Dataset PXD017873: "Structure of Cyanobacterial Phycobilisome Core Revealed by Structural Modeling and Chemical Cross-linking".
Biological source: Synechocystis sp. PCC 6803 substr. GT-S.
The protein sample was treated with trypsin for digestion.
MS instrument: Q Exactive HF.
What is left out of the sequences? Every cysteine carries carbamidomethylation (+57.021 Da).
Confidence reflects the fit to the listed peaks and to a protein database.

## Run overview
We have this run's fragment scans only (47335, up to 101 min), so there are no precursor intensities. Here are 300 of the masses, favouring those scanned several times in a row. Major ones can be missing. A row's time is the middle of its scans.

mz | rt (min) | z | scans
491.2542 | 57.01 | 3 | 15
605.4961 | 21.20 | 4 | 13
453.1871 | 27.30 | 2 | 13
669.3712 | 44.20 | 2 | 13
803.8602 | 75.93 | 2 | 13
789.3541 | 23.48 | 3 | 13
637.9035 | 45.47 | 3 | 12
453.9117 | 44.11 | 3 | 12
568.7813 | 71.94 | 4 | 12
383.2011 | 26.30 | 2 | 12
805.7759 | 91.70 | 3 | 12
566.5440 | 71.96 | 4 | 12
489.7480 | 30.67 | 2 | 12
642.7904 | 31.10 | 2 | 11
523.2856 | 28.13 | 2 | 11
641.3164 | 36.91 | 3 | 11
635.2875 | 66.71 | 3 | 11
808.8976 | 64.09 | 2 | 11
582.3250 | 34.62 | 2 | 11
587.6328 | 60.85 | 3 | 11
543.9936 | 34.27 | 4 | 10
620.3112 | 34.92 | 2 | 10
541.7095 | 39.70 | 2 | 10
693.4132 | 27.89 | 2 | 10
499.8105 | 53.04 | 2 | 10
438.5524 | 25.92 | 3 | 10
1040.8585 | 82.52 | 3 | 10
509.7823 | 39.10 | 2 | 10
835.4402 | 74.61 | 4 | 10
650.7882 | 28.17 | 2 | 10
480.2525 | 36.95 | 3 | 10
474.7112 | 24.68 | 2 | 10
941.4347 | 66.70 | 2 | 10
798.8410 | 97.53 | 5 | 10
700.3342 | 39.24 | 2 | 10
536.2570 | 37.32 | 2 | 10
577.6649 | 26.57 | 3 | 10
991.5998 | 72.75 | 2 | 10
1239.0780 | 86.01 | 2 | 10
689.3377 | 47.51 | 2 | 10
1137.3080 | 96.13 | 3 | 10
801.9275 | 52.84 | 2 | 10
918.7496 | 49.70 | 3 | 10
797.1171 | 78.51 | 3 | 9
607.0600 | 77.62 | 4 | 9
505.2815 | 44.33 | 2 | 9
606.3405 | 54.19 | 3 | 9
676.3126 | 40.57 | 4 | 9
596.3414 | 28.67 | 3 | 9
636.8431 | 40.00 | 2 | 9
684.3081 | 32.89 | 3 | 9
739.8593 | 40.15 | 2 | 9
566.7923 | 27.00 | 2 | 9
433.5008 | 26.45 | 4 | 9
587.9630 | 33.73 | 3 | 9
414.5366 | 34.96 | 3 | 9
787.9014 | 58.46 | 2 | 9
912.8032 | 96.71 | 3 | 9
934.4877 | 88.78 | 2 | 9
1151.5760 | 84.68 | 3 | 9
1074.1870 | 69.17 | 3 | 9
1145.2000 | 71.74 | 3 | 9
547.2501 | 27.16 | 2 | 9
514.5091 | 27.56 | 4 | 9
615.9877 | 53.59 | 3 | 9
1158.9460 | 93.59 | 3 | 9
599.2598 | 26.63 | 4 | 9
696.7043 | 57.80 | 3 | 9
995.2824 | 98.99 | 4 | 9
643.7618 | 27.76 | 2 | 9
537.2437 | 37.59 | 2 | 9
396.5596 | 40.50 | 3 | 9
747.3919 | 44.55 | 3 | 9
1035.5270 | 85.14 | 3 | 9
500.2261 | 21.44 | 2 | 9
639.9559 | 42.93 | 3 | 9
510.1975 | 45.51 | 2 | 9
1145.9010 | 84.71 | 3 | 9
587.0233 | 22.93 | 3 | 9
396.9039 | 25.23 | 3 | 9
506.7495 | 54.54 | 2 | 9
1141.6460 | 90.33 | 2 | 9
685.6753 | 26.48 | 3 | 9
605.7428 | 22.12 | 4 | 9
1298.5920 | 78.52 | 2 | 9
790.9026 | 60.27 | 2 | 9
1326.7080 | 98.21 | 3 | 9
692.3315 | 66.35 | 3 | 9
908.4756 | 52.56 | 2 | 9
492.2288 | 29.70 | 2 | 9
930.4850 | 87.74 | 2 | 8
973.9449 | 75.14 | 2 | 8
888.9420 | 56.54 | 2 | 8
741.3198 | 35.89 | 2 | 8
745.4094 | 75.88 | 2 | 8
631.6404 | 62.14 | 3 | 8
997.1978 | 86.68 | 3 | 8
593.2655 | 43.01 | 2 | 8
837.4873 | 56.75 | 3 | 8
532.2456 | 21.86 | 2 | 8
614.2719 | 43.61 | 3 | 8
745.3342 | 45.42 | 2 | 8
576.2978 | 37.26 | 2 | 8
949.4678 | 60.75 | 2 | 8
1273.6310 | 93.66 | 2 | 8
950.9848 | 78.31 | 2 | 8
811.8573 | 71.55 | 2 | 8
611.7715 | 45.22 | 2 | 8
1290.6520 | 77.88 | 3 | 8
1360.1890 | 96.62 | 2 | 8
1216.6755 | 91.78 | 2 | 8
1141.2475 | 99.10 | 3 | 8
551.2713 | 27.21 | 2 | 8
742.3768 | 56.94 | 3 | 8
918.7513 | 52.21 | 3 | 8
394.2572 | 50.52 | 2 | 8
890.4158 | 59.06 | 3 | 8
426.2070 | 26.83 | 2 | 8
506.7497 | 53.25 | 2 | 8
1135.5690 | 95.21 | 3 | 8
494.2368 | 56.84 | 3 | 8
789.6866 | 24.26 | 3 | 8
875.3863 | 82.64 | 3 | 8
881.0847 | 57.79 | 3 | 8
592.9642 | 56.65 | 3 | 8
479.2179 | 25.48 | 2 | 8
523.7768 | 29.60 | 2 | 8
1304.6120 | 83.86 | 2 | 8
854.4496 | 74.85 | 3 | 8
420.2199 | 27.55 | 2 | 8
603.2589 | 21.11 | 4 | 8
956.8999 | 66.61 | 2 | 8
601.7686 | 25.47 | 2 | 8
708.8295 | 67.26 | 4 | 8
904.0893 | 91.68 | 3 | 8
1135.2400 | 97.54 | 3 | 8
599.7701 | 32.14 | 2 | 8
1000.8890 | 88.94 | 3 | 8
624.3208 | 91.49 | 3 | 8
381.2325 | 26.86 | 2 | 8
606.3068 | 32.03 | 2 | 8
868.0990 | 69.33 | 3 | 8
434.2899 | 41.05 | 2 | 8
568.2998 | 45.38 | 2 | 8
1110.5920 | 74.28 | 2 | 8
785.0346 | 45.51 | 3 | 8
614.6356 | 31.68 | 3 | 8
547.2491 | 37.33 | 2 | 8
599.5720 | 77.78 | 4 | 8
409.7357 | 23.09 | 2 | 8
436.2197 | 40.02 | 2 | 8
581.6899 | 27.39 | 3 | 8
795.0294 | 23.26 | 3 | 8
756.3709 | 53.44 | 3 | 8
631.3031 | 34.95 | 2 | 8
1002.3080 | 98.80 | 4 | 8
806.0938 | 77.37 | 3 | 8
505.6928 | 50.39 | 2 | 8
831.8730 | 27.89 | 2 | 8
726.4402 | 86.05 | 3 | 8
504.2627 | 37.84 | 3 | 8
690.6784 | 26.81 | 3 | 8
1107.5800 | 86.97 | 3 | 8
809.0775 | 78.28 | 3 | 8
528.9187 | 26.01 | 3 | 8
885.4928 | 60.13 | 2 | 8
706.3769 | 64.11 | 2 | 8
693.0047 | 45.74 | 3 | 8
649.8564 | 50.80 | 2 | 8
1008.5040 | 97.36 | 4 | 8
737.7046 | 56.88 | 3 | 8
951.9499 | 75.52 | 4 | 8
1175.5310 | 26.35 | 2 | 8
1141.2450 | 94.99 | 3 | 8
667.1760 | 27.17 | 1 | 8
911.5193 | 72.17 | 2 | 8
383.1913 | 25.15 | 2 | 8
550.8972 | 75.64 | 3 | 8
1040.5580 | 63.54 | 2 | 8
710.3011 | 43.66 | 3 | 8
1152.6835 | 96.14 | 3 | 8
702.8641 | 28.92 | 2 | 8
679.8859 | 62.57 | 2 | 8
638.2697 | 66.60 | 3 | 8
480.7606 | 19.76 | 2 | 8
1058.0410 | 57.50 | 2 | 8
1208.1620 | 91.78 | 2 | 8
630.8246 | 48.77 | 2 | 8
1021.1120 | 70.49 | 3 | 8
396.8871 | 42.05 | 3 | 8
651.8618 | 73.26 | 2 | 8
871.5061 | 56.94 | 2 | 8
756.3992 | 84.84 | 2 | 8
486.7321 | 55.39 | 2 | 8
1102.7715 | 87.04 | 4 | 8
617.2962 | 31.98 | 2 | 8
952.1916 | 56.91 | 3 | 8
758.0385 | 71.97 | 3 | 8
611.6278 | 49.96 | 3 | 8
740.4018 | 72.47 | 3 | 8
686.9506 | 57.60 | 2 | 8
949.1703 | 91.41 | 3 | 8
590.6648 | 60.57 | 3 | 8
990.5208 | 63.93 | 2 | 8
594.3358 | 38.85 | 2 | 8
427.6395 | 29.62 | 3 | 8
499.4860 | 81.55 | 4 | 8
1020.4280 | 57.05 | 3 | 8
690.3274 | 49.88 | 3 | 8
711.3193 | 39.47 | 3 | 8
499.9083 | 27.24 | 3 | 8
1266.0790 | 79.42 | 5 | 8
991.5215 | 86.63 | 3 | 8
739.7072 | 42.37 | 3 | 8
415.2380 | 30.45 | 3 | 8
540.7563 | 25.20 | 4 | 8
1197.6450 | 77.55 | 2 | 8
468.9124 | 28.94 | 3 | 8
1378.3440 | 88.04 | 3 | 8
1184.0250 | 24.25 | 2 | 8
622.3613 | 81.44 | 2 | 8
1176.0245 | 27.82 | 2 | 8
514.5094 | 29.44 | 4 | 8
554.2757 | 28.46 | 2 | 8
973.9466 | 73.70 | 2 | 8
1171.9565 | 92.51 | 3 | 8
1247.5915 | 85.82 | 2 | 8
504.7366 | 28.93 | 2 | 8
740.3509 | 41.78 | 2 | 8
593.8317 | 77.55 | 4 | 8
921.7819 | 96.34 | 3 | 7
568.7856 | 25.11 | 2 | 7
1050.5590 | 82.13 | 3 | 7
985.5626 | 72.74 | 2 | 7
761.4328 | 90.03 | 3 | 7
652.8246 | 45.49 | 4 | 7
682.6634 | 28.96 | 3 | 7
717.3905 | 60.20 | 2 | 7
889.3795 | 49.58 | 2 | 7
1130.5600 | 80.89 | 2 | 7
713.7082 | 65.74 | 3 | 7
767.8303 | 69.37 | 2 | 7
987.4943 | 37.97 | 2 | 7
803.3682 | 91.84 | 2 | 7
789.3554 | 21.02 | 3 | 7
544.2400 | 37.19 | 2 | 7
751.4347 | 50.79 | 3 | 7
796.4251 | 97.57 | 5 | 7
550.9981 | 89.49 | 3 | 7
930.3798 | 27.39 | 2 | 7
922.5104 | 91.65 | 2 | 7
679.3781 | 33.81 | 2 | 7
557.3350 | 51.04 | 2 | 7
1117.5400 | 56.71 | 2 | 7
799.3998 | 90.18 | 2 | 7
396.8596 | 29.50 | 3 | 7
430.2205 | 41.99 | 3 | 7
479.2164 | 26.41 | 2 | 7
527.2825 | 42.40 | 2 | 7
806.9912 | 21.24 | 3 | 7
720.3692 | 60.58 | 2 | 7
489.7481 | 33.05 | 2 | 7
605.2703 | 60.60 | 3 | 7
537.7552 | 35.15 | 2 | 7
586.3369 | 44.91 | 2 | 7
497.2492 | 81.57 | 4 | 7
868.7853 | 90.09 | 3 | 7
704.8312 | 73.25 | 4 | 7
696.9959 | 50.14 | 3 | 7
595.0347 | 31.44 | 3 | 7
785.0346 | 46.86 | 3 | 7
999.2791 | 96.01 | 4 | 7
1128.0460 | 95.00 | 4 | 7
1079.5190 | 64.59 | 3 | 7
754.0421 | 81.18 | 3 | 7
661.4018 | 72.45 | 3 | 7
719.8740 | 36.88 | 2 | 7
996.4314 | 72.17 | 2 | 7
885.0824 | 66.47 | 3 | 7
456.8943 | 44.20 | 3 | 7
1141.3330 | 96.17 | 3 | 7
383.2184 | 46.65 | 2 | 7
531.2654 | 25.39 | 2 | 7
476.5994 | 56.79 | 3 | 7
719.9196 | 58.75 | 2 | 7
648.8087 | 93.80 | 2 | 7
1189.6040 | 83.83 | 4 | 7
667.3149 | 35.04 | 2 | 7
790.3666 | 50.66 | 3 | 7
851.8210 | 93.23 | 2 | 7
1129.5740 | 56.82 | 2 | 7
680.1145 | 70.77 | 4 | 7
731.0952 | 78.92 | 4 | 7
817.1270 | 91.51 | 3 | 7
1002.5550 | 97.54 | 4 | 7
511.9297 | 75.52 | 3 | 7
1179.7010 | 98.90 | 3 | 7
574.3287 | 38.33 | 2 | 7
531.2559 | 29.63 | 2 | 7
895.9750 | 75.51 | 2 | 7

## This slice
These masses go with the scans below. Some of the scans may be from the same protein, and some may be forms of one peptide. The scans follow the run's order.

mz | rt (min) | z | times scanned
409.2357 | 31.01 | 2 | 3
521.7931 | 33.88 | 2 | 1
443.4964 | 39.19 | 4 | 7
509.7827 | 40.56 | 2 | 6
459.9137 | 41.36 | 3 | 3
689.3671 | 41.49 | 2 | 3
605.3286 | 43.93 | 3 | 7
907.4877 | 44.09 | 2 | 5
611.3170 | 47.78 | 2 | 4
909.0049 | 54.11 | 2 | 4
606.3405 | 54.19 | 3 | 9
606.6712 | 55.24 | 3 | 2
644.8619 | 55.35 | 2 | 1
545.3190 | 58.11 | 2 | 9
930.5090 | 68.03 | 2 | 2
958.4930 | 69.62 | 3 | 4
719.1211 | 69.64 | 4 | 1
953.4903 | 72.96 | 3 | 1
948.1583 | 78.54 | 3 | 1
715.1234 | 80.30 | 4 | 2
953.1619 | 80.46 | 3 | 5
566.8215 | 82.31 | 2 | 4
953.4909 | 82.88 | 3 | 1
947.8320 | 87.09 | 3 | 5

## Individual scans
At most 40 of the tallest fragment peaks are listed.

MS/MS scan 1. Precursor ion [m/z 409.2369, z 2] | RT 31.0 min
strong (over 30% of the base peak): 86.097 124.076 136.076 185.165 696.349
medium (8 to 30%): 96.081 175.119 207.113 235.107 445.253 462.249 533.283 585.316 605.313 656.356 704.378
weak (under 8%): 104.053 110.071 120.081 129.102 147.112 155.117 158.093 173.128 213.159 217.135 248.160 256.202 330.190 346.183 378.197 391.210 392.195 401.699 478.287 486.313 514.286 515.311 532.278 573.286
Possible identities:
- LVDLETK [toss-up, 40%]
Ion assignments:
ion	m/z
L/I immonium	86.097
y_1-H2O	129.102
y_1	147.112
a_2	185.165
b_2	213.159
y_2	248.160
y_5	605.313
y_6	704.378

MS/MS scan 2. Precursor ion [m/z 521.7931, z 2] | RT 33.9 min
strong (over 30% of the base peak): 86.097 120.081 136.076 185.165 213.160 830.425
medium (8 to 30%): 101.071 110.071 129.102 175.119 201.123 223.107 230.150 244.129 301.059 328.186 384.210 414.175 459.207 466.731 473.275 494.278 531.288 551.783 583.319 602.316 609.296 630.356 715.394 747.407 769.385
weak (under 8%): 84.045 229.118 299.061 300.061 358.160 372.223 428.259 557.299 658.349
Possible identities:
- LVDLETKPQ [near certain, 99%]
Ion assignments:
ion	m/z
E-H2O immonium	84.045
L/I immonium	86.097
Q immonium	101.071
a_2	185.165
internal-DL-CO	201.123
b_2	213.160
internal-DL	229.118
internal-TK	230.150
y_2	244.129
b_3	328.186
internal-DLE	358.160
y_3	372.223
internal-DLET	459.207
y_4	473.275
y_5	602.316
y_6	715.394
y_7	830.425

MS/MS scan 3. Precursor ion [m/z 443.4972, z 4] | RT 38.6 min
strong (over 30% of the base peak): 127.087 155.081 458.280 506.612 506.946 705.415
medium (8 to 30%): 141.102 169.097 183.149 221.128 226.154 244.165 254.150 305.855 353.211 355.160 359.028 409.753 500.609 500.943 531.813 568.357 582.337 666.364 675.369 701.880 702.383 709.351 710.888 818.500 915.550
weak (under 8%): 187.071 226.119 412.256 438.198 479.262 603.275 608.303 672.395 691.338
Possible identities:
- GPVPAGETFPIHRPAPK [near certain, 99%]
Ion assignments:
ion	m/z
a_2	127.087
internal-PA-CO	141.102
b_2	155.081
internal-PA	169.097
internal-GE	187.071
internal-PAG	226.119
a_3	226.154
y_2	244.165
b_3	254.150
y_8 3+	305.855
y_6 2+	353.211
internal-PAGE	355.160
y_7 2+	409.753
y_4	412.256
y_8 2+	458.280
b_6	479.262
y_14 3+	506.612
y_14 3+ M+1	506.946
y_9 2+	531.813
y_5	568.357
y_10 2+	582.337
internal-PAGETF	603.275
b_7	608.303
y_12-H2O 2+	666.364
internal-PIHRPA	672.395
y_12 2+	675.369
b_8-H2O	691.338
y_13-H2O 2+	701.880
y_13-H2O 2+ M+1	702.383
y_6	705.415
b_8	709.351
y_13 2+	710.888
y_7	818.500
y_8	915.550

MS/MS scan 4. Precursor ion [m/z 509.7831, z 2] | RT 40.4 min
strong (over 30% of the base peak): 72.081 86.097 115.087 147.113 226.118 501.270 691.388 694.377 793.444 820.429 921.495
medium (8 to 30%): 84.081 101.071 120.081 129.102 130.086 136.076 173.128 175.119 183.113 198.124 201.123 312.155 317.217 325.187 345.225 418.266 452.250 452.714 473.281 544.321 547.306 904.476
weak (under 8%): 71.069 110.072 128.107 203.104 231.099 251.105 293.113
Possible identities:
- PQVFETGIK [near certain, 99%]
Ion assignments:
ion	m/z
V immonium	72.081
K-NH3 immonium	84.081
L/I immonium	86.097
Q immonium	101.071
F immonium	120.081
y_1-H2O	129.102
y_1-NH3	130.086
y_1	147.113
a_2	198.124
y_4-NH3 2+	201.123
internal-ET-CO	203.104
b_2	226.118
internal-ET	231.099
y_3	317.217
b_3	325.187
y_4	418.266
y_8-H2O 2+	452.250
precursor-NH3 2+	501.270
y_5	547.306
y_6	694.377
y_7	793.444
y_8-NH3	904.476
y_8	921.495

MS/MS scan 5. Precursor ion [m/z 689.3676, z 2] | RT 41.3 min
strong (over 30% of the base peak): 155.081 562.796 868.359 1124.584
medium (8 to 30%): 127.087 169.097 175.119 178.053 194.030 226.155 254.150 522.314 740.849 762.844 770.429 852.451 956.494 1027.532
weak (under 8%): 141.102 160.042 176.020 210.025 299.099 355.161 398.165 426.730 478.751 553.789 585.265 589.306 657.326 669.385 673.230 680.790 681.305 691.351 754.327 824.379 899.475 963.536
Against scan 3, the neutral mass is about 393.24 Da lighter. The peaks in common include scan 3's b_2 and b_3. Moved by the same mass, divided by the ion's charge: that scan's y_5 to 175.119 (y_1 here), y_8 to 522.314 (y_4 here), y_12 2+ to 478.751 (y_8 2+ here).
Possible identities:
- GPVPAGETFPIHR [near certain, 99%]
Ion assignments:
ion	m/z
a_2	127.087
internal-PA-CO	141.102
b_2	155.081
internal-PA	169.097
y_1	175.119
a_3	226.155
b_3	254.150
internal-PAGE	355.161
y_8 2+	478.751
y_4	522.314
y_10-H2O 2+	553.789
y_10 2+	562.796
y_5	669.385
y_6	770.429
y_7	899.475
y_8	956.494
y_9	1027.532
y_10	1124.584

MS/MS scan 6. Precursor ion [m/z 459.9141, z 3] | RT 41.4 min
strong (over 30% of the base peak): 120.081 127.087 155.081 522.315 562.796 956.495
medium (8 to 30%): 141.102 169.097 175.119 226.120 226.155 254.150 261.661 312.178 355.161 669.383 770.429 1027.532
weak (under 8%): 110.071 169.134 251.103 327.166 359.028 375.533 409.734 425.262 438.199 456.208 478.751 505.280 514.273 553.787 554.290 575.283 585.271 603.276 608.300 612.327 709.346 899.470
The same neutral mass as scan 5, in a different charge state and at about the same time. The peaks in common include scan 5's y_4, y_5, y_6, y_7, y_8, y_8 2+, y_9 and y_10 2+.
Possible identities:
- GPVPAGETFPIHR [near certain, 99%]
Ion assignments:
ion	m/z
H immonium	110.071
F immonium	120.081
a_2	127.087
internal-PA-CO	141.102
b_2	155.081
internal-PA	169.097
y_1	175.119
internal-PAG	226.120
a_3	226.155
b_3	254.150
y_4 2+	261.661
y_2	312.178
internal-PAGE	355.161
y_10 3+	375.533
y_3	425.262
internal-PAGET	456.208
y_8 2+	478.751
y_9 2+	514.273
y_4	522.315
y_10-H2O 2+	553.787
y_10-H2O 2+ M+1	554.290
y_10 2+	562.796
internal-PAGETF	603.276
b_7	608.300
y_11 2+	612.327
y_5	669.383
b_8	709.346
y_6	770.429
y_7	899.470
y_8	956.495
y_9	1027.532

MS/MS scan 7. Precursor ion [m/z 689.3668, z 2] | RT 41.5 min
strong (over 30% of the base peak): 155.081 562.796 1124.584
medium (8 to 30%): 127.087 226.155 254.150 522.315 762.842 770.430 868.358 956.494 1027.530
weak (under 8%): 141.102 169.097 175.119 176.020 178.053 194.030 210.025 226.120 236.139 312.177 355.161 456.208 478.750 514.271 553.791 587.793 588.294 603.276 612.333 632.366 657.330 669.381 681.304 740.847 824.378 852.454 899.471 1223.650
Same neutral mass as scan 6, at another charge and at about the same time. The peaks in common include scan 6's y_6, y_7, y_8, y_8 2+, y_9, y_9 2+, y_10 2+ and y_11 2+.
Possible identities:
- GPVPAGETFPIHR [near certain, 99%]
Ion assignments:
ion	m/z
a_2	127.087
internal-PA-CO	141.102
b_2	155.081
internal-PA	169.097
y_1	175.119
internal-PAG	226.120
a_3	226.155
b_3-H2O	236.139
b_3	254.150
y_2	312.177
internal-PAGE	355.161
internal-PAGET	456.208
y_8 2+	478.750
y_9 2+	514.271
y_4	522.315
y_10-H2O 2+	553.791
y_10 2+	562.796
internal-PAGETF	603.276
y_11 2+	612.333
y_5	669.381
y_6	770.430
y_7	899.471
y_8	956.494
y_9	1027.530
y_10	1124.584
y_11	1223.650

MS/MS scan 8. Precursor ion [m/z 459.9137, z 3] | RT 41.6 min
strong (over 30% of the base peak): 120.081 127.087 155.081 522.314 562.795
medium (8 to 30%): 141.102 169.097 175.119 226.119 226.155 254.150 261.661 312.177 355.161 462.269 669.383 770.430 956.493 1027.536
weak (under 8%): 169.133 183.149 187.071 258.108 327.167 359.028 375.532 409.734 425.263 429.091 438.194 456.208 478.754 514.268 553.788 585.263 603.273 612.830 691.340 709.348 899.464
The same neutral mass as scan 7, in a different charge state and at about the same time. The peaks in common include scan 7's y_5, y_6, y_7, y_8, y_8 2+, y_9, y_9 2+ and y_10 2+.
Possible identities:
- GPVPAGETFPIHR [near certain, 99%]
Ion assignments:
ion	m/z
F immonium	120.081
a_2	127.087
internal-PA-CO	141.102
b_2	155.081
internal-PA	169.097
y_1	175.119
internal-GE	187.071
internal-PAG	226.119
a_3	226.155
b_3	254.150
internal-AGE	258.108
y_4 2+	261.661
y_2	312.177
internal-PAGE	355.161
y_10 3+	375.532
y_3	425.263
internal-PAGET	456.208
y_8 2+	478.754
y_9 2+	514.268
y_4	522.314
y_10-H2O 2+	553.788
y_10 2+	562.795
internal-PAGETF	603.273
y_5	669.383
b_8-H2O	691.340
b_8	709.348
y_6	770.430
y_7	899.464
y_8	956.493
y_9	1027.536

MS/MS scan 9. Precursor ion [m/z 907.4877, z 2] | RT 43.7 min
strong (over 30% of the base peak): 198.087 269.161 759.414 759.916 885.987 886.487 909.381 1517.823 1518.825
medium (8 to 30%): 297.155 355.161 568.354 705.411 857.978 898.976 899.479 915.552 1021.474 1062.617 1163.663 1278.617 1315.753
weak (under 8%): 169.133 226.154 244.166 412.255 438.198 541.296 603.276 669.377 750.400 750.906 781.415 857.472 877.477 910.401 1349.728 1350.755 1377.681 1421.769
Compared with scan 3, the neutral mass is about 43.00 Da heavier. Recurring here: that scan's y_2, y_4, y_5, y_6 and y_8. Shifted by that mass: scan 3's b_2 to 198.087, b_3 to 297.155.
Possible identities:
- [+43.0058]-GPVPAGETFPIHRPAPK [very likely, 85%]
Ion assignments:
ion	m/z
b_2	198.087
y_2-H2O	226.154
y_2	244.166
a_3	269.161
b_3	297.155
internal-PAGE	355.161
y_4	412.255
y_5	568.354
internal-PAGETF	603.276
y_6	705.411
b_14 2+	750.400
y_14-NH3 2+	750.906
y_14 2+	759.414
y_14 2+ M+1	759.916
y_16 2+	857.472
y_16 2+ M+1	857.978
precursor-NH3 2+	898.976
precursor-NH3 2+ M+1	899.479
y_8	915.552
y_9	1062.617
y_10	1163.663
y_12	1349.728
y_14	1517.823
y_14 M+1	1518.825

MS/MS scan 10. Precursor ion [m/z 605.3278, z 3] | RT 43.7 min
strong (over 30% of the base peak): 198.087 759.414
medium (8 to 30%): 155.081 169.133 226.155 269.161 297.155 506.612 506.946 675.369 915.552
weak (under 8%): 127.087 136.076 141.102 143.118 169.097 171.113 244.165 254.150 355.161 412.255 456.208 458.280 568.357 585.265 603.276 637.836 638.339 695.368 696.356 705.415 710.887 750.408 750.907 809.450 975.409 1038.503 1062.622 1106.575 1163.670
Same neutral mass as scan 9, at another charge and at about the same time. Recurring here: that scan's y_2, y_4, y_5, y_6, y_8, y_9, y_10 and y_14 2+.
Possible identities:
- [+43.0058]-GPVPAGETFPIHRPAPK [very likely, 85%]
Ion assignments:
ion	m/z
internal-PA-CO	141.102
internal-PA	169.097
b_2	198.087
y_2-H2O	226.155
y_2	244.165
a_3	269.161
b_3	297.155
internal-PAGE	355.161
y_4	412.255
internal-PAGET	456.208
y_8 2+	458.280
y_14 3+	506.612
y_14 3+ M+1	506.946
y_5	568.357
internal-PAGETF	603.276
y_11-NH3 2+	638.339
y_12 2+	675.369
y_6	705.415
y_13 2+	710.887
y_14-H2O 2+	750.408
y_14-NH3 2+	750.907
y_14 2+	759.414
y_8	915.552
y_9	1062.622
y_10	1163.670

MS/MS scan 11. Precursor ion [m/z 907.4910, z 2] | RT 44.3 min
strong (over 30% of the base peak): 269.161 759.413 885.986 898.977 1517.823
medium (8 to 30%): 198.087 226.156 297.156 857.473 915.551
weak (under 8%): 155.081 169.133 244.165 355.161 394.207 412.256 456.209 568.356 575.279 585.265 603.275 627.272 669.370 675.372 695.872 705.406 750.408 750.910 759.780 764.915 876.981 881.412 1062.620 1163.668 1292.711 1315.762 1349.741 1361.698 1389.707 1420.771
Same neutral mass as scan 10, in a different charge state. Shared peaks include that scan's y_2, y_4, y_5, y_8, y_9, y_10, y_12 2+ and y_14 2+.
Possible identities:
- [+43.0058]-GPVPAGETFPIHRPAPK [very likely, 85%]
Ion assignments:
ion	m/z
b_2	198.087
y_2-H2O	226.156
y_2	244.165
a_3	269.161
b_3	297.156
internal-PAGE	355.161
b_4	394.207
y_4	412.256
internal-PAGET	456.209
y_5	568.356
internal-PAGETF	603.275
y_12 2+	675.372
y_14-H2O 2+	750.408
y_14-H2O 2+ M+1	750.910
y_14 2+	759.413
y_16 2+	857.473
b_9-H2O	881.412
precursor-NH3 2+	898.977
y_8	915.551
y_9	1062.620
y_10	1163.668
y_11	1292.711
y_12	1349.741
y_13	1420.771
y_14	1517.823

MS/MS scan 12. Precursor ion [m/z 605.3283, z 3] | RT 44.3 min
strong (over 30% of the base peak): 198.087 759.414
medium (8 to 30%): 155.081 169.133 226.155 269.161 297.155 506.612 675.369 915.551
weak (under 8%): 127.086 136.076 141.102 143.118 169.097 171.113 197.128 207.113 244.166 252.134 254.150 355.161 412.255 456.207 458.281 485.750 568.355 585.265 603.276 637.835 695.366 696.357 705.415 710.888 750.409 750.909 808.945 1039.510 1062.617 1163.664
Same precursor as scan 10. The peaks in common include scan 10's y_8, y_8 2+, y_9, y_10, y_12 2+, y_13 2+, y_14 2+ and y_14 3+.
Possible identities:
- [+43.0058]-GPVPAGETFPIHRPAPK [very likely, 85%]
Ion assignments:
ion	m/z
internal-PA-CO	141.102
internal-PA	169.097
internal-PV-CO	169.133
internal-PV	197.128
b_2	198.087
y_2-H2O	226.155
y_2	244.166
a_3	269.161
b_3	297.155
internal-PAGE	355.161
y_4	412.255
internal-PAGET	456.207
y_8 2+	458.281
y_14 3+	506.612
y_5	568.355
internal-PAGETF	603.276
y_12 2+	675.369
y_6	705.415
y_13 2+	710.888
y_14-H2O 2+	750.409
y_14-H2O 2+ M+1	750.909
y_14 2+	759.414
y_15 2+	808.945
y_8	915.551
y_9	1062.617
y_10	1163.664

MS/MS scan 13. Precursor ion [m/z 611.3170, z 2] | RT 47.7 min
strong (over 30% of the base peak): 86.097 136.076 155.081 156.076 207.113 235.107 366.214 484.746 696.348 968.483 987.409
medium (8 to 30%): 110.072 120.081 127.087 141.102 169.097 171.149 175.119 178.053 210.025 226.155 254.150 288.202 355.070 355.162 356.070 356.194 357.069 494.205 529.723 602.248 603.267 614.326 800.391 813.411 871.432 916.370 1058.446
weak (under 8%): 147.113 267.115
Compared with scan 7, this peptide measures about 156.10 Da lighter. The peaks in common include scan 7's b_2 and b_3. Moved by the same mass: that scan's y_2 to 156.076 (y_1 here), y_4 to 366.214 (y_3 here), y_6 to 614.326 (y_5 here), y_8 to 800.391 (y_7 here), y_9 to 871.432 (y_8 here).
Possible identities:
- GPVPAGETFPIH [near certain, 99%]
Ion assignments:
ion	m/z
L/I immonium	86.097
H immonium	110.072
F immonium	120.081
a_2	127.087
internal-PA-CO	141.102
b_2	155.081
y_1	156.076
internal-PA	169.097
a_3	226.155
b_3	254.150
internal-PAGE	355.162
y_3	366.214
y_9 2+	484.746
y_5	614.326
y_7	800.391
y_8	871.432
y_9	968.483

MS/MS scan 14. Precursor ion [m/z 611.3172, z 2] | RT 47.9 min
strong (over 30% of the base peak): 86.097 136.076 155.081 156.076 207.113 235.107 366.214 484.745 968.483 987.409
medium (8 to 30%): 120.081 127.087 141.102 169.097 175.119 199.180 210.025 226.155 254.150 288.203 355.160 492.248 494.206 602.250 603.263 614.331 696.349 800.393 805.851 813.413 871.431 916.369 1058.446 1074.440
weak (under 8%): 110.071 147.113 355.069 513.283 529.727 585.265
The same precursor as scan 13 and at about the same time. The peaks in common include scan 13's b_3, y_1, y_3, y_5, y_7, y_8, y_9 and y_9 2+.
Possible identities:
- GPVPAGETFPIH [near certain, 99%]
Ion assignments:
ion	m/z
L/I immonium	86.097
H immonium	110.071
F immonium	120.081
a_2	127.087
internal-PA-CO	141.102
b_2	155.081
y_1	156.076
internal-PA	169.097
a_3	226.155
b_3	254.150
internal-PAGE	355.160
y_3	366.214
y_9 2+	484.745
y_4	513.283
y_5	614.331
y_7	800.393
y_8	871.431
y_9	968.483

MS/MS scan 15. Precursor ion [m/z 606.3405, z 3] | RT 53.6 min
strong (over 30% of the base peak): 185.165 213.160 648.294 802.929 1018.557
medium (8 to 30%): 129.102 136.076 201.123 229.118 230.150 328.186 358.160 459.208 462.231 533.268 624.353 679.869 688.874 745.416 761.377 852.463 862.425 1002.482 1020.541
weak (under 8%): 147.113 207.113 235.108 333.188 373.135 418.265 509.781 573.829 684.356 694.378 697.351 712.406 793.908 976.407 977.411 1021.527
Relative to scan 2, this peptide measures about 774.43 Da heavier. The peaks in common include scan 2's b_2 and b_3. Shifted by that mass: scan 2's y_2 to 1018.557 (y_9 here).
Possible identities:
- LVDLETKPQVFETGIK [near certain, 99%]
Ion assignments:
ion	m/z
y_1-H2O	129.102
y_1	147.113
a_2	185.165
y_4-NH3 2+	201.123
b_2	213.160
internal-DL	229.118
internal-TK	230.150
b_3	328.186
internal-DLE	358.160
y_4	418.265
internal-DLET	459.208
y_9 2+	509.781
y_10 2+	573.829
y_11 2+	624.353
y_12-H2O 2+	679.869
y_12 2+	688.874
y_6	694.378
y_13 2+	745.416
y_14 2+	802.929
y_15 2+	852.463
y_9	1018.557

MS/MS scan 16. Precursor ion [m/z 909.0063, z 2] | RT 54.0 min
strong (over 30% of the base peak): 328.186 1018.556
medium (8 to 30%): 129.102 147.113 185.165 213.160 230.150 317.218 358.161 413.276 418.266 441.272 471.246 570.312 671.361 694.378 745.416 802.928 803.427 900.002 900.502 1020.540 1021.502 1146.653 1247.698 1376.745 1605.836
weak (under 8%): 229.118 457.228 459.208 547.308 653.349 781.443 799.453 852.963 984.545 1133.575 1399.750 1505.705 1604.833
Same neutral mass as scan 15, at another charge and at about the same time. Shared peaks include that scan's b_2, b_3, y_1, y_4, y_6, y_9, y_13 2+ and y_14 2+.
Possible identities:
- LVDLETKPQVFETGIK [near certain, 99%]
Ion assignments:
ion	m/z
y_1-H2O	129.102
y_1	147.113
a_2	185.165
b_2	213.160
internal-DL	229.118
internal-TK	230.150
y_3	317.218
b_3	328.186
internal-DLE	358.161
a_4	413.276
y_4	418.266
b_4	441.272
internal-VDLE	457.228
internal-DLET	459.208
y_5	547.308
b_5	570.312
b_6-H2O	653.349
b_6	671.361
y_6	694.378
y_13 2+	745.416
b_7-H2O	781.443
b_7	799.453
y_14 2+	802.928
y_14 2+ M+1	803.427
precursor-H2O 2+	900.002
precursor-H2O 2+ M+1	900.502
y_9	1018.556
y_10	1146.653
y_11	1247.698
y_12	1376.745
b_12	1399.750

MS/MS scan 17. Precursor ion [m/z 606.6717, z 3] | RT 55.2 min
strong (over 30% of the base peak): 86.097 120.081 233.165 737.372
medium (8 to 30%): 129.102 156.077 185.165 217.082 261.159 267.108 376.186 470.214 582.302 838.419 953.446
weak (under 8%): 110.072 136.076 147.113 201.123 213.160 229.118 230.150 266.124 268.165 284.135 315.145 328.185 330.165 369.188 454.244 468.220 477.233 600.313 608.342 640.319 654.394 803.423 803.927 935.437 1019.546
Possible identities: unknown

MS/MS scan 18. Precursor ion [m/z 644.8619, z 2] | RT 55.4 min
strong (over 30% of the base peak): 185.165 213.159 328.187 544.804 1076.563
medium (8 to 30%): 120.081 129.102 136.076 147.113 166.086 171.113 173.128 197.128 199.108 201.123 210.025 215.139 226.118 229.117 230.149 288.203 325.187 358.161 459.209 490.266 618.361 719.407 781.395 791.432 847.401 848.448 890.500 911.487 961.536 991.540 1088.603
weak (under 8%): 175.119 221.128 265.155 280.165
Relative to scan 2, the neutral mass is about 246.14 Da heavier. Shared peaks include that scan's b_2 and b_3. Moved by the same mass: that scan's y_2 to 490.266 (y_4 here), y_3 to 618.361 (y_5 here), y_4 to 719.407 (y_6 here), y_5 to 848.448 (y_7 here), y_6 to 961.536 (y_8 here).
Possible identities:
- LVDLETKPQVF [near certain, 99%]
Ion assignments:
ion	m/z
F immonium	120.081
y_1	166.086
a_2	185.165
internal-DL-CO	201.123
b_2	213.159
internal-PQ	226.118
internal-DL	229.117
internal-TK	230.149
y_2	265.155
internal-PQV	325.187
b_3	328.187
internal-DLE	358.161
internal-DLET	459.209
y_4	490.266
y_5	618.361
y_6	719.407
y_7	848.448
y_8	961.536
y_9	1076.563

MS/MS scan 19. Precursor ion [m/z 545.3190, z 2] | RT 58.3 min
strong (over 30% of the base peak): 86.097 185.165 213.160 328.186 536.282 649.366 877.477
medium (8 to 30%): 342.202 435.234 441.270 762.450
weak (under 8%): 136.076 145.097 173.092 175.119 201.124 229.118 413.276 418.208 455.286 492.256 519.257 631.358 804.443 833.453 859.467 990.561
Possible identities:
- VIDLLTPYR [near certain, 99%]
Ion assignments:
ion	m/z
L/I immonium	86.097
Y immonium	136.076
y_1	175.119
a_2	185.165
internal-ID-CO	201.124
b_2	213.160
internal-ID	229.118
b_3	328.186
internal-IDL	342.202
a_4	413.276
y_3-NH3	418.208
y_3	435.234
b_4	441.270
internal-IDLL	455.286
y_4-NH3	519.257
y_4	536.282
y_5-H2O	631.358
y_5	649.366
y_6	762.450
y_7-H2O	859.467
y_7	877.477
y_8	990.561

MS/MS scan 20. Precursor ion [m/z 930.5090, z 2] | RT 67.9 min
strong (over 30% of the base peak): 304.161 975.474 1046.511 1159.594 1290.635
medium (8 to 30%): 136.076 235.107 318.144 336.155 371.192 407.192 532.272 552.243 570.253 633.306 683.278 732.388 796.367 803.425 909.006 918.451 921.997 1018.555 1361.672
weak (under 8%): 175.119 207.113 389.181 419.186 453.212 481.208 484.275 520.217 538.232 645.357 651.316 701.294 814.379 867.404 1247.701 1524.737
Possible identities:
- [+43.0058]-LVDLETKPQVFETGIK [long shot, 35%]
Ion assignments:
ion	m/z
b_3	371.192
b_4	484.275
precursor-NH3 2+	921.997
y_9	1018.555
y_11	1247.701

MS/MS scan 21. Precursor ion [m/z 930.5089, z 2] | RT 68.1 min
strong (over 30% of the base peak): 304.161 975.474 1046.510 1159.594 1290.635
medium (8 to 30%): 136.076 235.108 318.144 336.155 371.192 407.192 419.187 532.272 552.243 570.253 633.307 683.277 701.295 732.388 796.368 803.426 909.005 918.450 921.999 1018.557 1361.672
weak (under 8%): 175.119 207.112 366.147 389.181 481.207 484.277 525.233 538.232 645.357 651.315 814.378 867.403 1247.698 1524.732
Possible identities:
- [+43.0058]-LVDLETKPQVFETGIK [long shot, 35%]
Ion assignments:
ion	m/z
b_3	371.192
b_4	484.277
precursor-NH3 2+	921.999
y_9	1018.557
y_11	1247.698

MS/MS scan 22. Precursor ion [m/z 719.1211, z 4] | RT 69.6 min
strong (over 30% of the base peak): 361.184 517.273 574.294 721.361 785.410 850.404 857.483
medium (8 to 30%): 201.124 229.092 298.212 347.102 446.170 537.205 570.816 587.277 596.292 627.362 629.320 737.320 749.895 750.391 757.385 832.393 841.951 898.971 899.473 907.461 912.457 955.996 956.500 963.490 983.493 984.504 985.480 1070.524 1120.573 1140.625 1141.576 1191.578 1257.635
Possible identities:
- TVIM[+15.9949]M[+15.9949]ELINNIAIQHGGVSVFGGVGER [near certain, 99%]
Ion assignments:
ion	m/z
b_2	201.124
internal-NN	229.092
internal-IAI	298.212
y_3	361.184
y_5	517.273
internal-IM[+15.9949]M[+15.9949]E	537.205
y_6	574.294
y_13 2+	629.320
y_7	721.361
b_6	737.320
y_15 2+	749.895
y_15 2+ M+1	750.391
y_16 2+	785.410
b_7-H2O	832.393
y_17 2+	841.951
b_7	850.404
y_18 2+	898.971
y_18 2+ M+1	899.473
y_9	907.461
y_19 2+	955.996
y_19 2+ M+1	956.500
b_8	963.490
y_12	1120.573
b_21-H2O 2+	1141.576
b_10	1191.578
y_13	1257.635

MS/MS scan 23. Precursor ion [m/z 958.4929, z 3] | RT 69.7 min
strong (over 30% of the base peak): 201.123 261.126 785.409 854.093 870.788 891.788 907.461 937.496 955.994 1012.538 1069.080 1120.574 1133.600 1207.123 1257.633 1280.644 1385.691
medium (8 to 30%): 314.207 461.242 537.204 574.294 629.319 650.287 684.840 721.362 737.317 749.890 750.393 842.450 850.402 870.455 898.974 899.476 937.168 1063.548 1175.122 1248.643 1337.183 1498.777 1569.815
The same neutral mass as scan 22, at another charge and at about the same time. Recurring here: scan 22's y_9, y_12, y_13, y_13 2+, y_15 2+, y_16 2+, y_18 2+ and y_19 2+.
Possible identities:
- TVIM[+15.9949]M[+15.9949]ELINNIAIQHGGVSVFGGVGER [near certain, 99%]
Ion assignments:
ion	m/z
b_2	201.123
internal-IM[+15.9949]	261.126
b_3	314.207
b_4	461.242
internal-IM[+15.9949]M[+15.9949]E	537.204
y_6	574.294
y_13 2+	629.319
y_14-NH3 2+	684.840
y_7	721.362
b_6	737.317
y_15 2+	749.890
y_15 2+ M+1	750.393
y_16 2+	785.409
b_7	850.402
y_24 3+	854.093
y_25 3+	891.788
y_18 2+	898.974
y_18 2+ M+1	899.476
y_9	907.461
y_19 2+	955.994
y_20 2+	1012.538
y_11	1063.548
y_21 2+	1069.080
y_12	1120.574
y_22 2+	1133.600
y_23-CH4SO 2+	1175.122
y_23 2+	1207.123
b_24-NH3 2+	1248.643
y_13	1257.633
y_24 2+	1280.644
y_25 2+	1337.183
y_14	1385.691
y_15	1498.777
y_16	1569.815

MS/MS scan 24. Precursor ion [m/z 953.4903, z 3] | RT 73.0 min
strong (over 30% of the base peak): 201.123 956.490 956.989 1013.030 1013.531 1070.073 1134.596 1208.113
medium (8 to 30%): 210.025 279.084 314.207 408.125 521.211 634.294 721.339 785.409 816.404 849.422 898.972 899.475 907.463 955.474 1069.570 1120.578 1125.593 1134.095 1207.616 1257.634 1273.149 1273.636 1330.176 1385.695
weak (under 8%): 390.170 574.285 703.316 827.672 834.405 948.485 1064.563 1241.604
Compared with scan 22, this peptide measures about 15.01 Da lighter. Recurring here: that scan's b_2, y_9, y_12, y_13, y_16 2+ and y_18 2+.
Possible identities:
- TVIMM[+15.9949]ELIN[+0.9840]NIAIQHGGVSVFGGVGER [likely, 75%]
- TVIMM[+15.9949]ELINN[+0.9840]IAIQHGGVSVFGGVGER [long shot, 20%]
The site of the modification is ambiguous.
Ion assignments, taking the likeliest candidate:
ion	m/z
b_2	201.123
internal-MM[+15.9949]	279.084
b_3	314.207
internal-M[+15.9949]EL	390.170
internal-MM[+15.9949]E	408.125
internal-IMM[+15.9949]E	521.211
b_6-H2O	703.316
y_16 2+	785.409
b_7-H2O	816.404
b_7	834.405
y_18 2+	898.972
y_18 2+ M+1	899.475
y_9	907.463
y_19 2+	956.490
y_19 2+ M+1	956.989
y_20 2+	1013.030
y_20 2+ M+1	1013.531
y_12	1120.578
y_22-NH3 2+	1125.593
y_22 2+	1134.095
y_22 2+ M+1	1134.596
y_23 2+	1207.616
y_23 2+ M+1	1208.113
y_13	1257.634
y_14	1385.695

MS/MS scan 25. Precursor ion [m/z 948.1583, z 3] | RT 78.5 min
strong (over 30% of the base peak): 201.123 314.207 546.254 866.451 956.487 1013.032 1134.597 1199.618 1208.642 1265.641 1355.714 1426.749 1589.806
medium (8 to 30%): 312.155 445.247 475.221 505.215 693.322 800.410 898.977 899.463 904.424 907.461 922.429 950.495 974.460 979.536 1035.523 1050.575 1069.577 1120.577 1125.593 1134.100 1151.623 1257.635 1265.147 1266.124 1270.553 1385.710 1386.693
Against scan 22, the neutral mass is about 31.00 Da lighter. Recurring here: scan 22's b_2, y_9, y_12, y_13 and y_18 2+.
Possible identities:
- TVIMMELIN[+0.9840]NIAIQHGGVSVFGGVGER [toss-up, 55%]
- TVIMMELINN[+0.9840]IAIQHGGVSVFGGVGER [long shot, 20%]
- TVIMMELINNIAIQ[+0.9840]HGGVSVFGGVGER [long shot, 10%]
The site of the modification is ambiguous.
Ion assignments, taking the likeliest candidate:
ion	m/z
b_2	201.123
b_3	314.207
b_4	445.247
internal-IMME	505.215
b_7-H2O	800.410
y_18 2+	898.977
y_9	907.461
y_19 2+	956.487
y_20 2+	1013.032
y_21 2+	1069.577
y_12	1120.577
y_22-NH3 2+	1125.593
y_22 2+	1134.100
y_22 2+ M+1	1134.597
y_23 2+	1199.618
y_13	1257.635
y_24 2+	1265.147
y_24 2+ M+1	1265.641
y_14	1385.710

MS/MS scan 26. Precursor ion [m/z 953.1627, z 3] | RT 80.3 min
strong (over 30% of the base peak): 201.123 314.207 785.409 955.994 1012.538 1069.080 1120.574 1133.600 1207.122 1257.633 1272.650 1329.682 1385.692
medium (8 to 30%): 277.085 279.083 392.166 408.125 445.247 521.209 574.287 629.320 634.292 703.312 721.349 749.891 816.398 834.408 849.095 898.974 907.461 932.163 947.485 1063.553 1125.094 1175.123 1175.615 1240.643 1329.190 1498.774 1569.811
Compared with scan 22, this peptide measures about 15.99 Da lighter. Shared peaks include that scan's y_9, y_12, y_13, y_13 2+, y_15 2+, y_16 2+, y_18 2+ and y_19 2+. Moved by the same mass: that scan's b_7 to 834.408, b_8 to 947.485.
Possible identities:
- TVIMM[+15.9949]ELINNIAIQHGGVSVFGGVGER [near certain, 98%]
Ion assignments:
ion	m/z
b_2	201.123
internal-M[+15.9949]E	277.085
internal-MM[+15.9949]	279.083
b_3	314.207
internal-IMM[+15.9949]	392.166
internal-MM[+15.9949]E	408.125
b_4	445.247
internal-IMM[+15.9949]E	521.209
y_13 2+	629.320
b_6-H2O	703.312
y_15 2+	749.891
y_16 2+	785.409
b_7-H2O	816.398
b_7	834.408
y_18 2+	898.974
y_9	907.461
b_8	947.485
y_19 2+	955.994
y_20 2+	1012.538
y_11	1063.553
y_12	1120.574
y_22-NH3 2+	1125.094
y_22 2+	1133.600
y_23-CH4SO 2+	1175.123
y_23-CH4SO 2+ M+1	1175.615
y_23 2+	1207.122
b_24-NH3 2+	1240.643
y_13	1257.633
y_25 2+	1329.190
y_25 2+ M+1	1329.682
y_14	1385.692
y_15	1498.774
y_16	1569.811

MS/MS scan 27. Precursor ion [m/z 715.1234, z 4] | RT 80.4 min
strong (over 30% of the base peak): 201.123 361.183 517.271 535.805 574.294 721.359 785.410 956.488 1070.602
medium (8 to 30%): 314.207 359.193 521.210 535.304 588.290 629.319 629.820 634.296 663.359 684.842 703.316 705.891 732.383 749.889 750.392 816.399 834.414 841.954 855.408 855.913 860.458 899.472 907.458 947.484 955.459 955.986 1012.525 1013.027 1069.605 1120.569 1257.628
Same neutral mass as scan 26, in a different charge state and at about the same time. The peaks in common include that scan's y_9, y_12, y_13, y_13 2+, y_15 2+, y_16 2+, y_19 2+ and y_20 2+.
Possible identities:
- TVIMM[+15.9949]ELINNIAIQHGGVSVFGGVGER [toss-up, 60%]
- TVIM[+15.9949]MELINNIAIQHGGVSVFGGVGER [long shot, 35%]
The site of the modification is ambiguous.
Ion assignments, taking the likeliest candidate:
ion	m/z
b_2	201.123
b_3	314.207
y_3	361.183
y_5	517.271
internal-IMM[+15.9949]E	521.210
y_6	574.294
y_13 2+	629.319
y_13 2+ M+1	629.820
y_14-NH3 2+	684.842
b_6-H2O	703.316
y_7	721.359
y_15 2+	749.889
y_15 2+ M+1	750.392
y_16 2+	785.410
b_7-H2O	816.399
b_7	834.414
y_17 2+	841.954
b_15-H2O 2+	860.458
y_9	907.458
b_8	947.484
y_19 2+	955.986
y_19 2+ M+1	956.488
y_20 2+	1012.525
y_20 2+ M+1	1013.027
y_12	1120.569
y_13	1257.628

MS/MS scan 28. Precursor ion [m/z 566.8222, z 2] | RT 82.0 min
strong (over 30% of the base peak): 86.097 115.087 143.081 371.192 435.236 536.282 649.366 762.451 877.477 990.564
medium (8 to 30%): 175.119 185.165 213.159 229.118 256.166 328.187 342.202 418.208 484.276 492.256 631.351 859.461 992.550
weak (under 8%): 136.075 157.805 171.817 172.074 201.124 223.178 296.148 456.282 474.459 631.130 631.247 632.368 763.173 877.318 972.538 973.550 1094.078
Against scan 19, the neutral mass is about 43.01 Da heavier. The peaks in common include that scan's y_1, y_3, y_4, y_5, y_6, y_7 and y_8. Moved by the same mass: scan 19's b_2 to 256.166, b_3 to 371.192, b_4 to 484.276.
Possible identities:
- [+43.0058]-VIDLLTPYR [very likely, 85%]
Ion assignments:
ion	m/z
L/I immonium	86.097
a_1	115.087
Y immonium	136.075
b_1	143.081
y_1	175.119
internal-ID-CO	201.124
internal-ID	229.118
b_2	256.166
internal-IDL	342.202
b_3	371.192
y_3-NH3	418.208
y_3	435.236
a_4	456.282
b_4	484.276
y_4	536.282
y_5-H2O	631.351
y_5	649.366
y_6	762.451
y_7-H2O	859.461
y_7	877.477
y_8	990.564

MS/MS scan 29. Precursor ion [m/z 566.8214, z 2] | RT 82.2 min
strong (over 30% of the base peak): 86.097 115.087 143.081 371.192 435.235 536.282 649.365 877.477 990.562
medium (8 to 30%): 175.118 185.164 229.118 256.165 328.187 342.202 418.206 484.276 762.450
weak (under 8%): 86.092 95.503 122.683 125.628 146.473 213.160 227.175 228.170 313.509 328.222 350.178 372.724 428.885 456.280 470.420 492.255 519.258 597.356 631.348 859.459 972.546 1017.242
Same precursor as scan 28 and at about the same time. Recurring here: that scan's b_4, y_1, y_3, y_4, y_5, y_6, y_7 and y_8.
Possible identities:
- [+43.0058]-VIDLLTPYR [very likely, 90%]
Ion assignments:
ion	m/z
L/I immonium	86.097
a_1	115.087
b_1	143.081
y_1	175.118
internal-LL	227.175
a_2	228.170
internal-ID	229.118
b_2	256.165
internal-LLT	328.222
internal-IDL	342.202
b_3	371.192
y_6-H2O 2+	372.724
y_3-NH3	418.206
y_3	435.235
a_4	456.280
b_4	484.276
y_4-NH3	519.258
y_4	536.282
b_5	597.356
y_5	649.365
y_6	762.450
y_7-H2O	859.459
y_7	877.477
y_8-H2O	972.546
y_8	990.562

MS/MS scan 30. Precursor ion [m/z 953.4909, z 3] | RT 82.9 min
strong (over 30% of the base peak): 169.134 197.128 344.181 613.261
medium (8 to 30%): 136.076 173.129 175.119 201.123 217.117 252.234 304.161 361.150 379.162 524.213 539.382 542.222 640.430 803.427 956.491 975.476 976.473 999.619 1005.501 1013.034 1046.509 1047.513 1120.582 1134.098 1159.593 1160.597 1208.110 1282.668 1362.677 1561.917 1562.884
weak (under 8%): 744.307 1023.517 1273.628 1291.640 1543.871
Possible identities:
- TVIMM[+15.9949]ELINN[+0.9840]IAIQHGGVSVFGGVGER [long shot, 25%]
- TVIMM[+15.9949]ELIN[+0.9840]NIAIQHGGVSVFGGVGER [long shot, 20%]
- TVIM[+15.9949]MELIN[+0.9840]NIAIQHGGVSVFGGVGER [long shot, 20%]
- TVIMM[+15.9949]ELINNIAIQ[+0.9840]HGGVSVFGGVGER [long shot, 15%]
The site of the modification is ambiguous.
Ion assignments, taking the likeliest candidate:
ion	m/z
a_2	173.129
y_1	175.119
b_2	201.123
y_2	304.161
y_19 2+	956.491
y_20 2+	1013.034
y_12	1120.582
y_22 2+	1134.098

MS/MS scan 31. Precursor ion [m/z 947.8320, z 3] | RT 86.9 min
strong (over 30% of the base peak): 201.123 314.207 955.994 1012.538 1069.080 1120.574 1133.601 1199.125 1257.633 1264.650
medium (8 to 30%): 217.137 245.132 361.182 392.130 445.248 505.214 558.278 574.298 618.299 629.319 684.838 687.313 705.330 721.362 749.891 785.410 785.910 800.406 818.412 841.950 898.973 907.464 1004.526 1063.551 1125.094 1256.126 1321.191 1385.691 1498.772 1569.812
Against scan 26, the neutral mass is about 15.99 Da lighter. The peaks in common include that scan's y_15, y_15 2+, y_16, y_16 2+, y_18 2+, y_19 2+, y_20 2+ and y_22 2+. Shifted by that mass, divided by the ion's charge: scan 26's b_7 to 818.412, y_23 2+ to 1199.125, y_25 2+ to 1321.191.
Possible identities:
- TVIMMELINNIAIQHGGVSVFGGVGER [near certain, 99%]
Ion assignments:
ion	m/z
b_2	201.123
internal-IM-CO	217.137
internal-IM	245.132
b_3	314.207
y_3	361.182
internal-MME	392.130
b_4	445.248
internal-IMME	505.214
b_5-H2O	558.278
y_6	574.298
y_13 2+	629.319
y_14-NH3 2+	684.838
b_6-H2O	687.313
b_6	705.330
y_7	721.362
y_15 2+	749.891
y_16 2+	785.410
y_16 2+ M+1	785.910
b_7-H2O	800.406
b_7	818.412
y_17 2+	841.950
y_18 2+	898.973
y_9	907.464
y_19 2+	955.994
y_20 2+	1012.538
y_11	1063.551
y_21 2+	1069.080
y_12	1120.574
y_22-NH3 2+	1125.094
y_22 2+	1133.601
y_23 2+	1199.125
y_24-NH3 2+	1256.126
y_13	1257.633
y_24 2+	1264.650
y_25 2+	1321.191
y_14	1385.691
y_15	1498.772
y_16	1569.812

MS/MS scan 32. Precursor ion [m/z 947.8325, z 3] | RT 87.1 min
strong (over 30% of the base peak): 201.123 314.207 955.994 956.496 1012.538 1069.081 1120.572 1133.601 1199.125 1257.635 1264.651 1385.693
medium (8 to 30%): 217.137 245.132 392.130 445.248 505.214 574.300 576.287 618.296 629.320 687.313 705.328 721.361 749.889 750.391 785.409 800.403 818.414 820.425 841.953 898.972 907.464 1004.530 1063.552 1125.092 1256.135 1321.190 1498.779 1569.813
The same precursor as scan 31 and at about the same time. The peaks in common include that scan's y_18 2+, y_19 2+, y_20 2+, y_21 2+, y_22 2+, y_23 2+, y_24 2+ and y_25 2+.
Possible identities:
- TVIMMELINNIAIQHGGVSVFGGVGER [near certain, 99%]
Ion assignments:
ion	m/z
b_2	201.123
internal-IM-CO	217.137
internal-IM	245.132
b_3	314.207
internal-MME	392.130
b_4	445.248
internal-IMME	505.214
y_6	574.300
b_5	576.287
y_13 2+	629.320
b_6-H2O	687.313
b_6	705.328
y_7	721.361
y_15 2+	749.889
y_15 2+ M+1	750.391
y_16 2+	785.409
b_7-H2O	800.403
b_7	818.414
y_8	820.425
y_17 2+	841.953
y_18 2+	898.972
y_9	907.464
y_19 2+	955.994
y_19 2+ M+1	956.496
y_20 2+	1012.538
y_11	1063.552
y_21 2+	1069.081
y_12	1120.572
y_22-NH3 2+	1125.092
y_22 2+	1133.601
y_23 2+	1199.125
y_24-NH3 2+	1256.135
y_13	1257.635
y_24 2+	1264.651
y_25 2+	1321.190
y_14	1385.693
y_15	1498.779
y_16	1569.813

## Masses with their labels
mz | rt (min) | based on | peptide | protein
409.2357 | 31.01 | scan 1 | LVDLETK (only a guess) | atpD, if the peptide is right
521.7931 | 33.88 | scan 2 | LVDLETKPQ | atpD
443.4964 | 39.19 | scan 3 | GPVPAGETFPIHRPAPK | atpD
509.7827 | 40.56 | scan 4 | PQVFETGIK | atpD
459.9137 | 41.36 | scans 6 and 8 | GPVPAGETFPIHR | atpD
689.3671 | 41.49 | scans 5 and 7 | GPVPAGETFPIHR | atpD
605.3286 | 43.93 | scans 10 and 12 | [+43.0058]-GPVPAGETFPIHRPAPK | atpD
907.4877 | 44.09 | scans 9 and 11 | [+43.0058]-GPVPAGETFPIHRPAPK | atpD
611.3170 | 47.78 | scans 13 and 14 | GPVPAGETFPIH | atpD
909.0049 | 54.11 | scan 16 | LVDLETKPQVFETGIK | atpD
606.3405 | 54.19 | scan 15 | LVDLETKPQVFETGIK | atpD
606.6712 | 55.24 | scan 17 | not assigned | -
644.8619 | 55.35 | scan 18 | LVDLETKPQVF | atpD
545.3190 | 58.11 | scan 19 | VIDLLTPYR | atpD
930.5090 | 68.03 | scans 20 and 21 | [+43.0058]-LVDLETKPQVFETGIK (only a guess) | atpD, if the peptide is right
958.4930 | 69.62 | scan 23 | TVIM[+15.9949]M[+15.9949]ELINNIAIQHGGVSVFGGVGER | atpD
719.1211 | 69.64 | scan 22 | TVIM[+15.9949]M[+15.9949]ELINNIAIQHGGVSVFGGVGER | atpD
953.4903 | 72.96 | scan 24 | TVIMM[+15.9949]ELIN[+0.9840]NIAIQHGGVSVFGGVGER (site uncertain) | atpD
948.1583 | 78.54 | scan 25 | TVIMMELIN[+0.9840]NIAIQHGGVSVFGGVGER (site uncertain) | atpD
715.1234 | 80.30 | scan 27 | TVIMM[+15.9949]ELINNIAIQHGGVSVFGGVGER (site uncertain) | atpD
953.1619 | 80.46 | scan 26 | TVIMM[+15.9949]ELINNIAIQHGGVSVFGGVGER | atpD
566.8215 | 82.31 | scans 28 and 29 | [+43.0058]-VIDLLTPYR | atpD
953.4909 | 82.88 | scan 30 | TVIMM[+15.9949]ELINN[+0.9840]IAIQHGGVSVFGGVGER (only a guess) | atpD, if the peptide is right
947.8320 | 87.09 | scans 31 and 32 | TVIMMELINNIAIQHGGVSVFGGVGER | atpD

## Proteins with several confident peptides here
- Scans 2, 3, 4, 5, 6, 7, 8, 9, 10, 11, 12, 13, 14, 15, 16, 18, 19, 22, 23, 24, 25, 26, 27, 28, 29, 31 and 32: 9 peptides of ATP synthase subunit beta (atpD, P26527). These scans cover residues 112-153 and 169-195 of its 483 residues. Scans 1, 20, 21 and 30 may belong here too.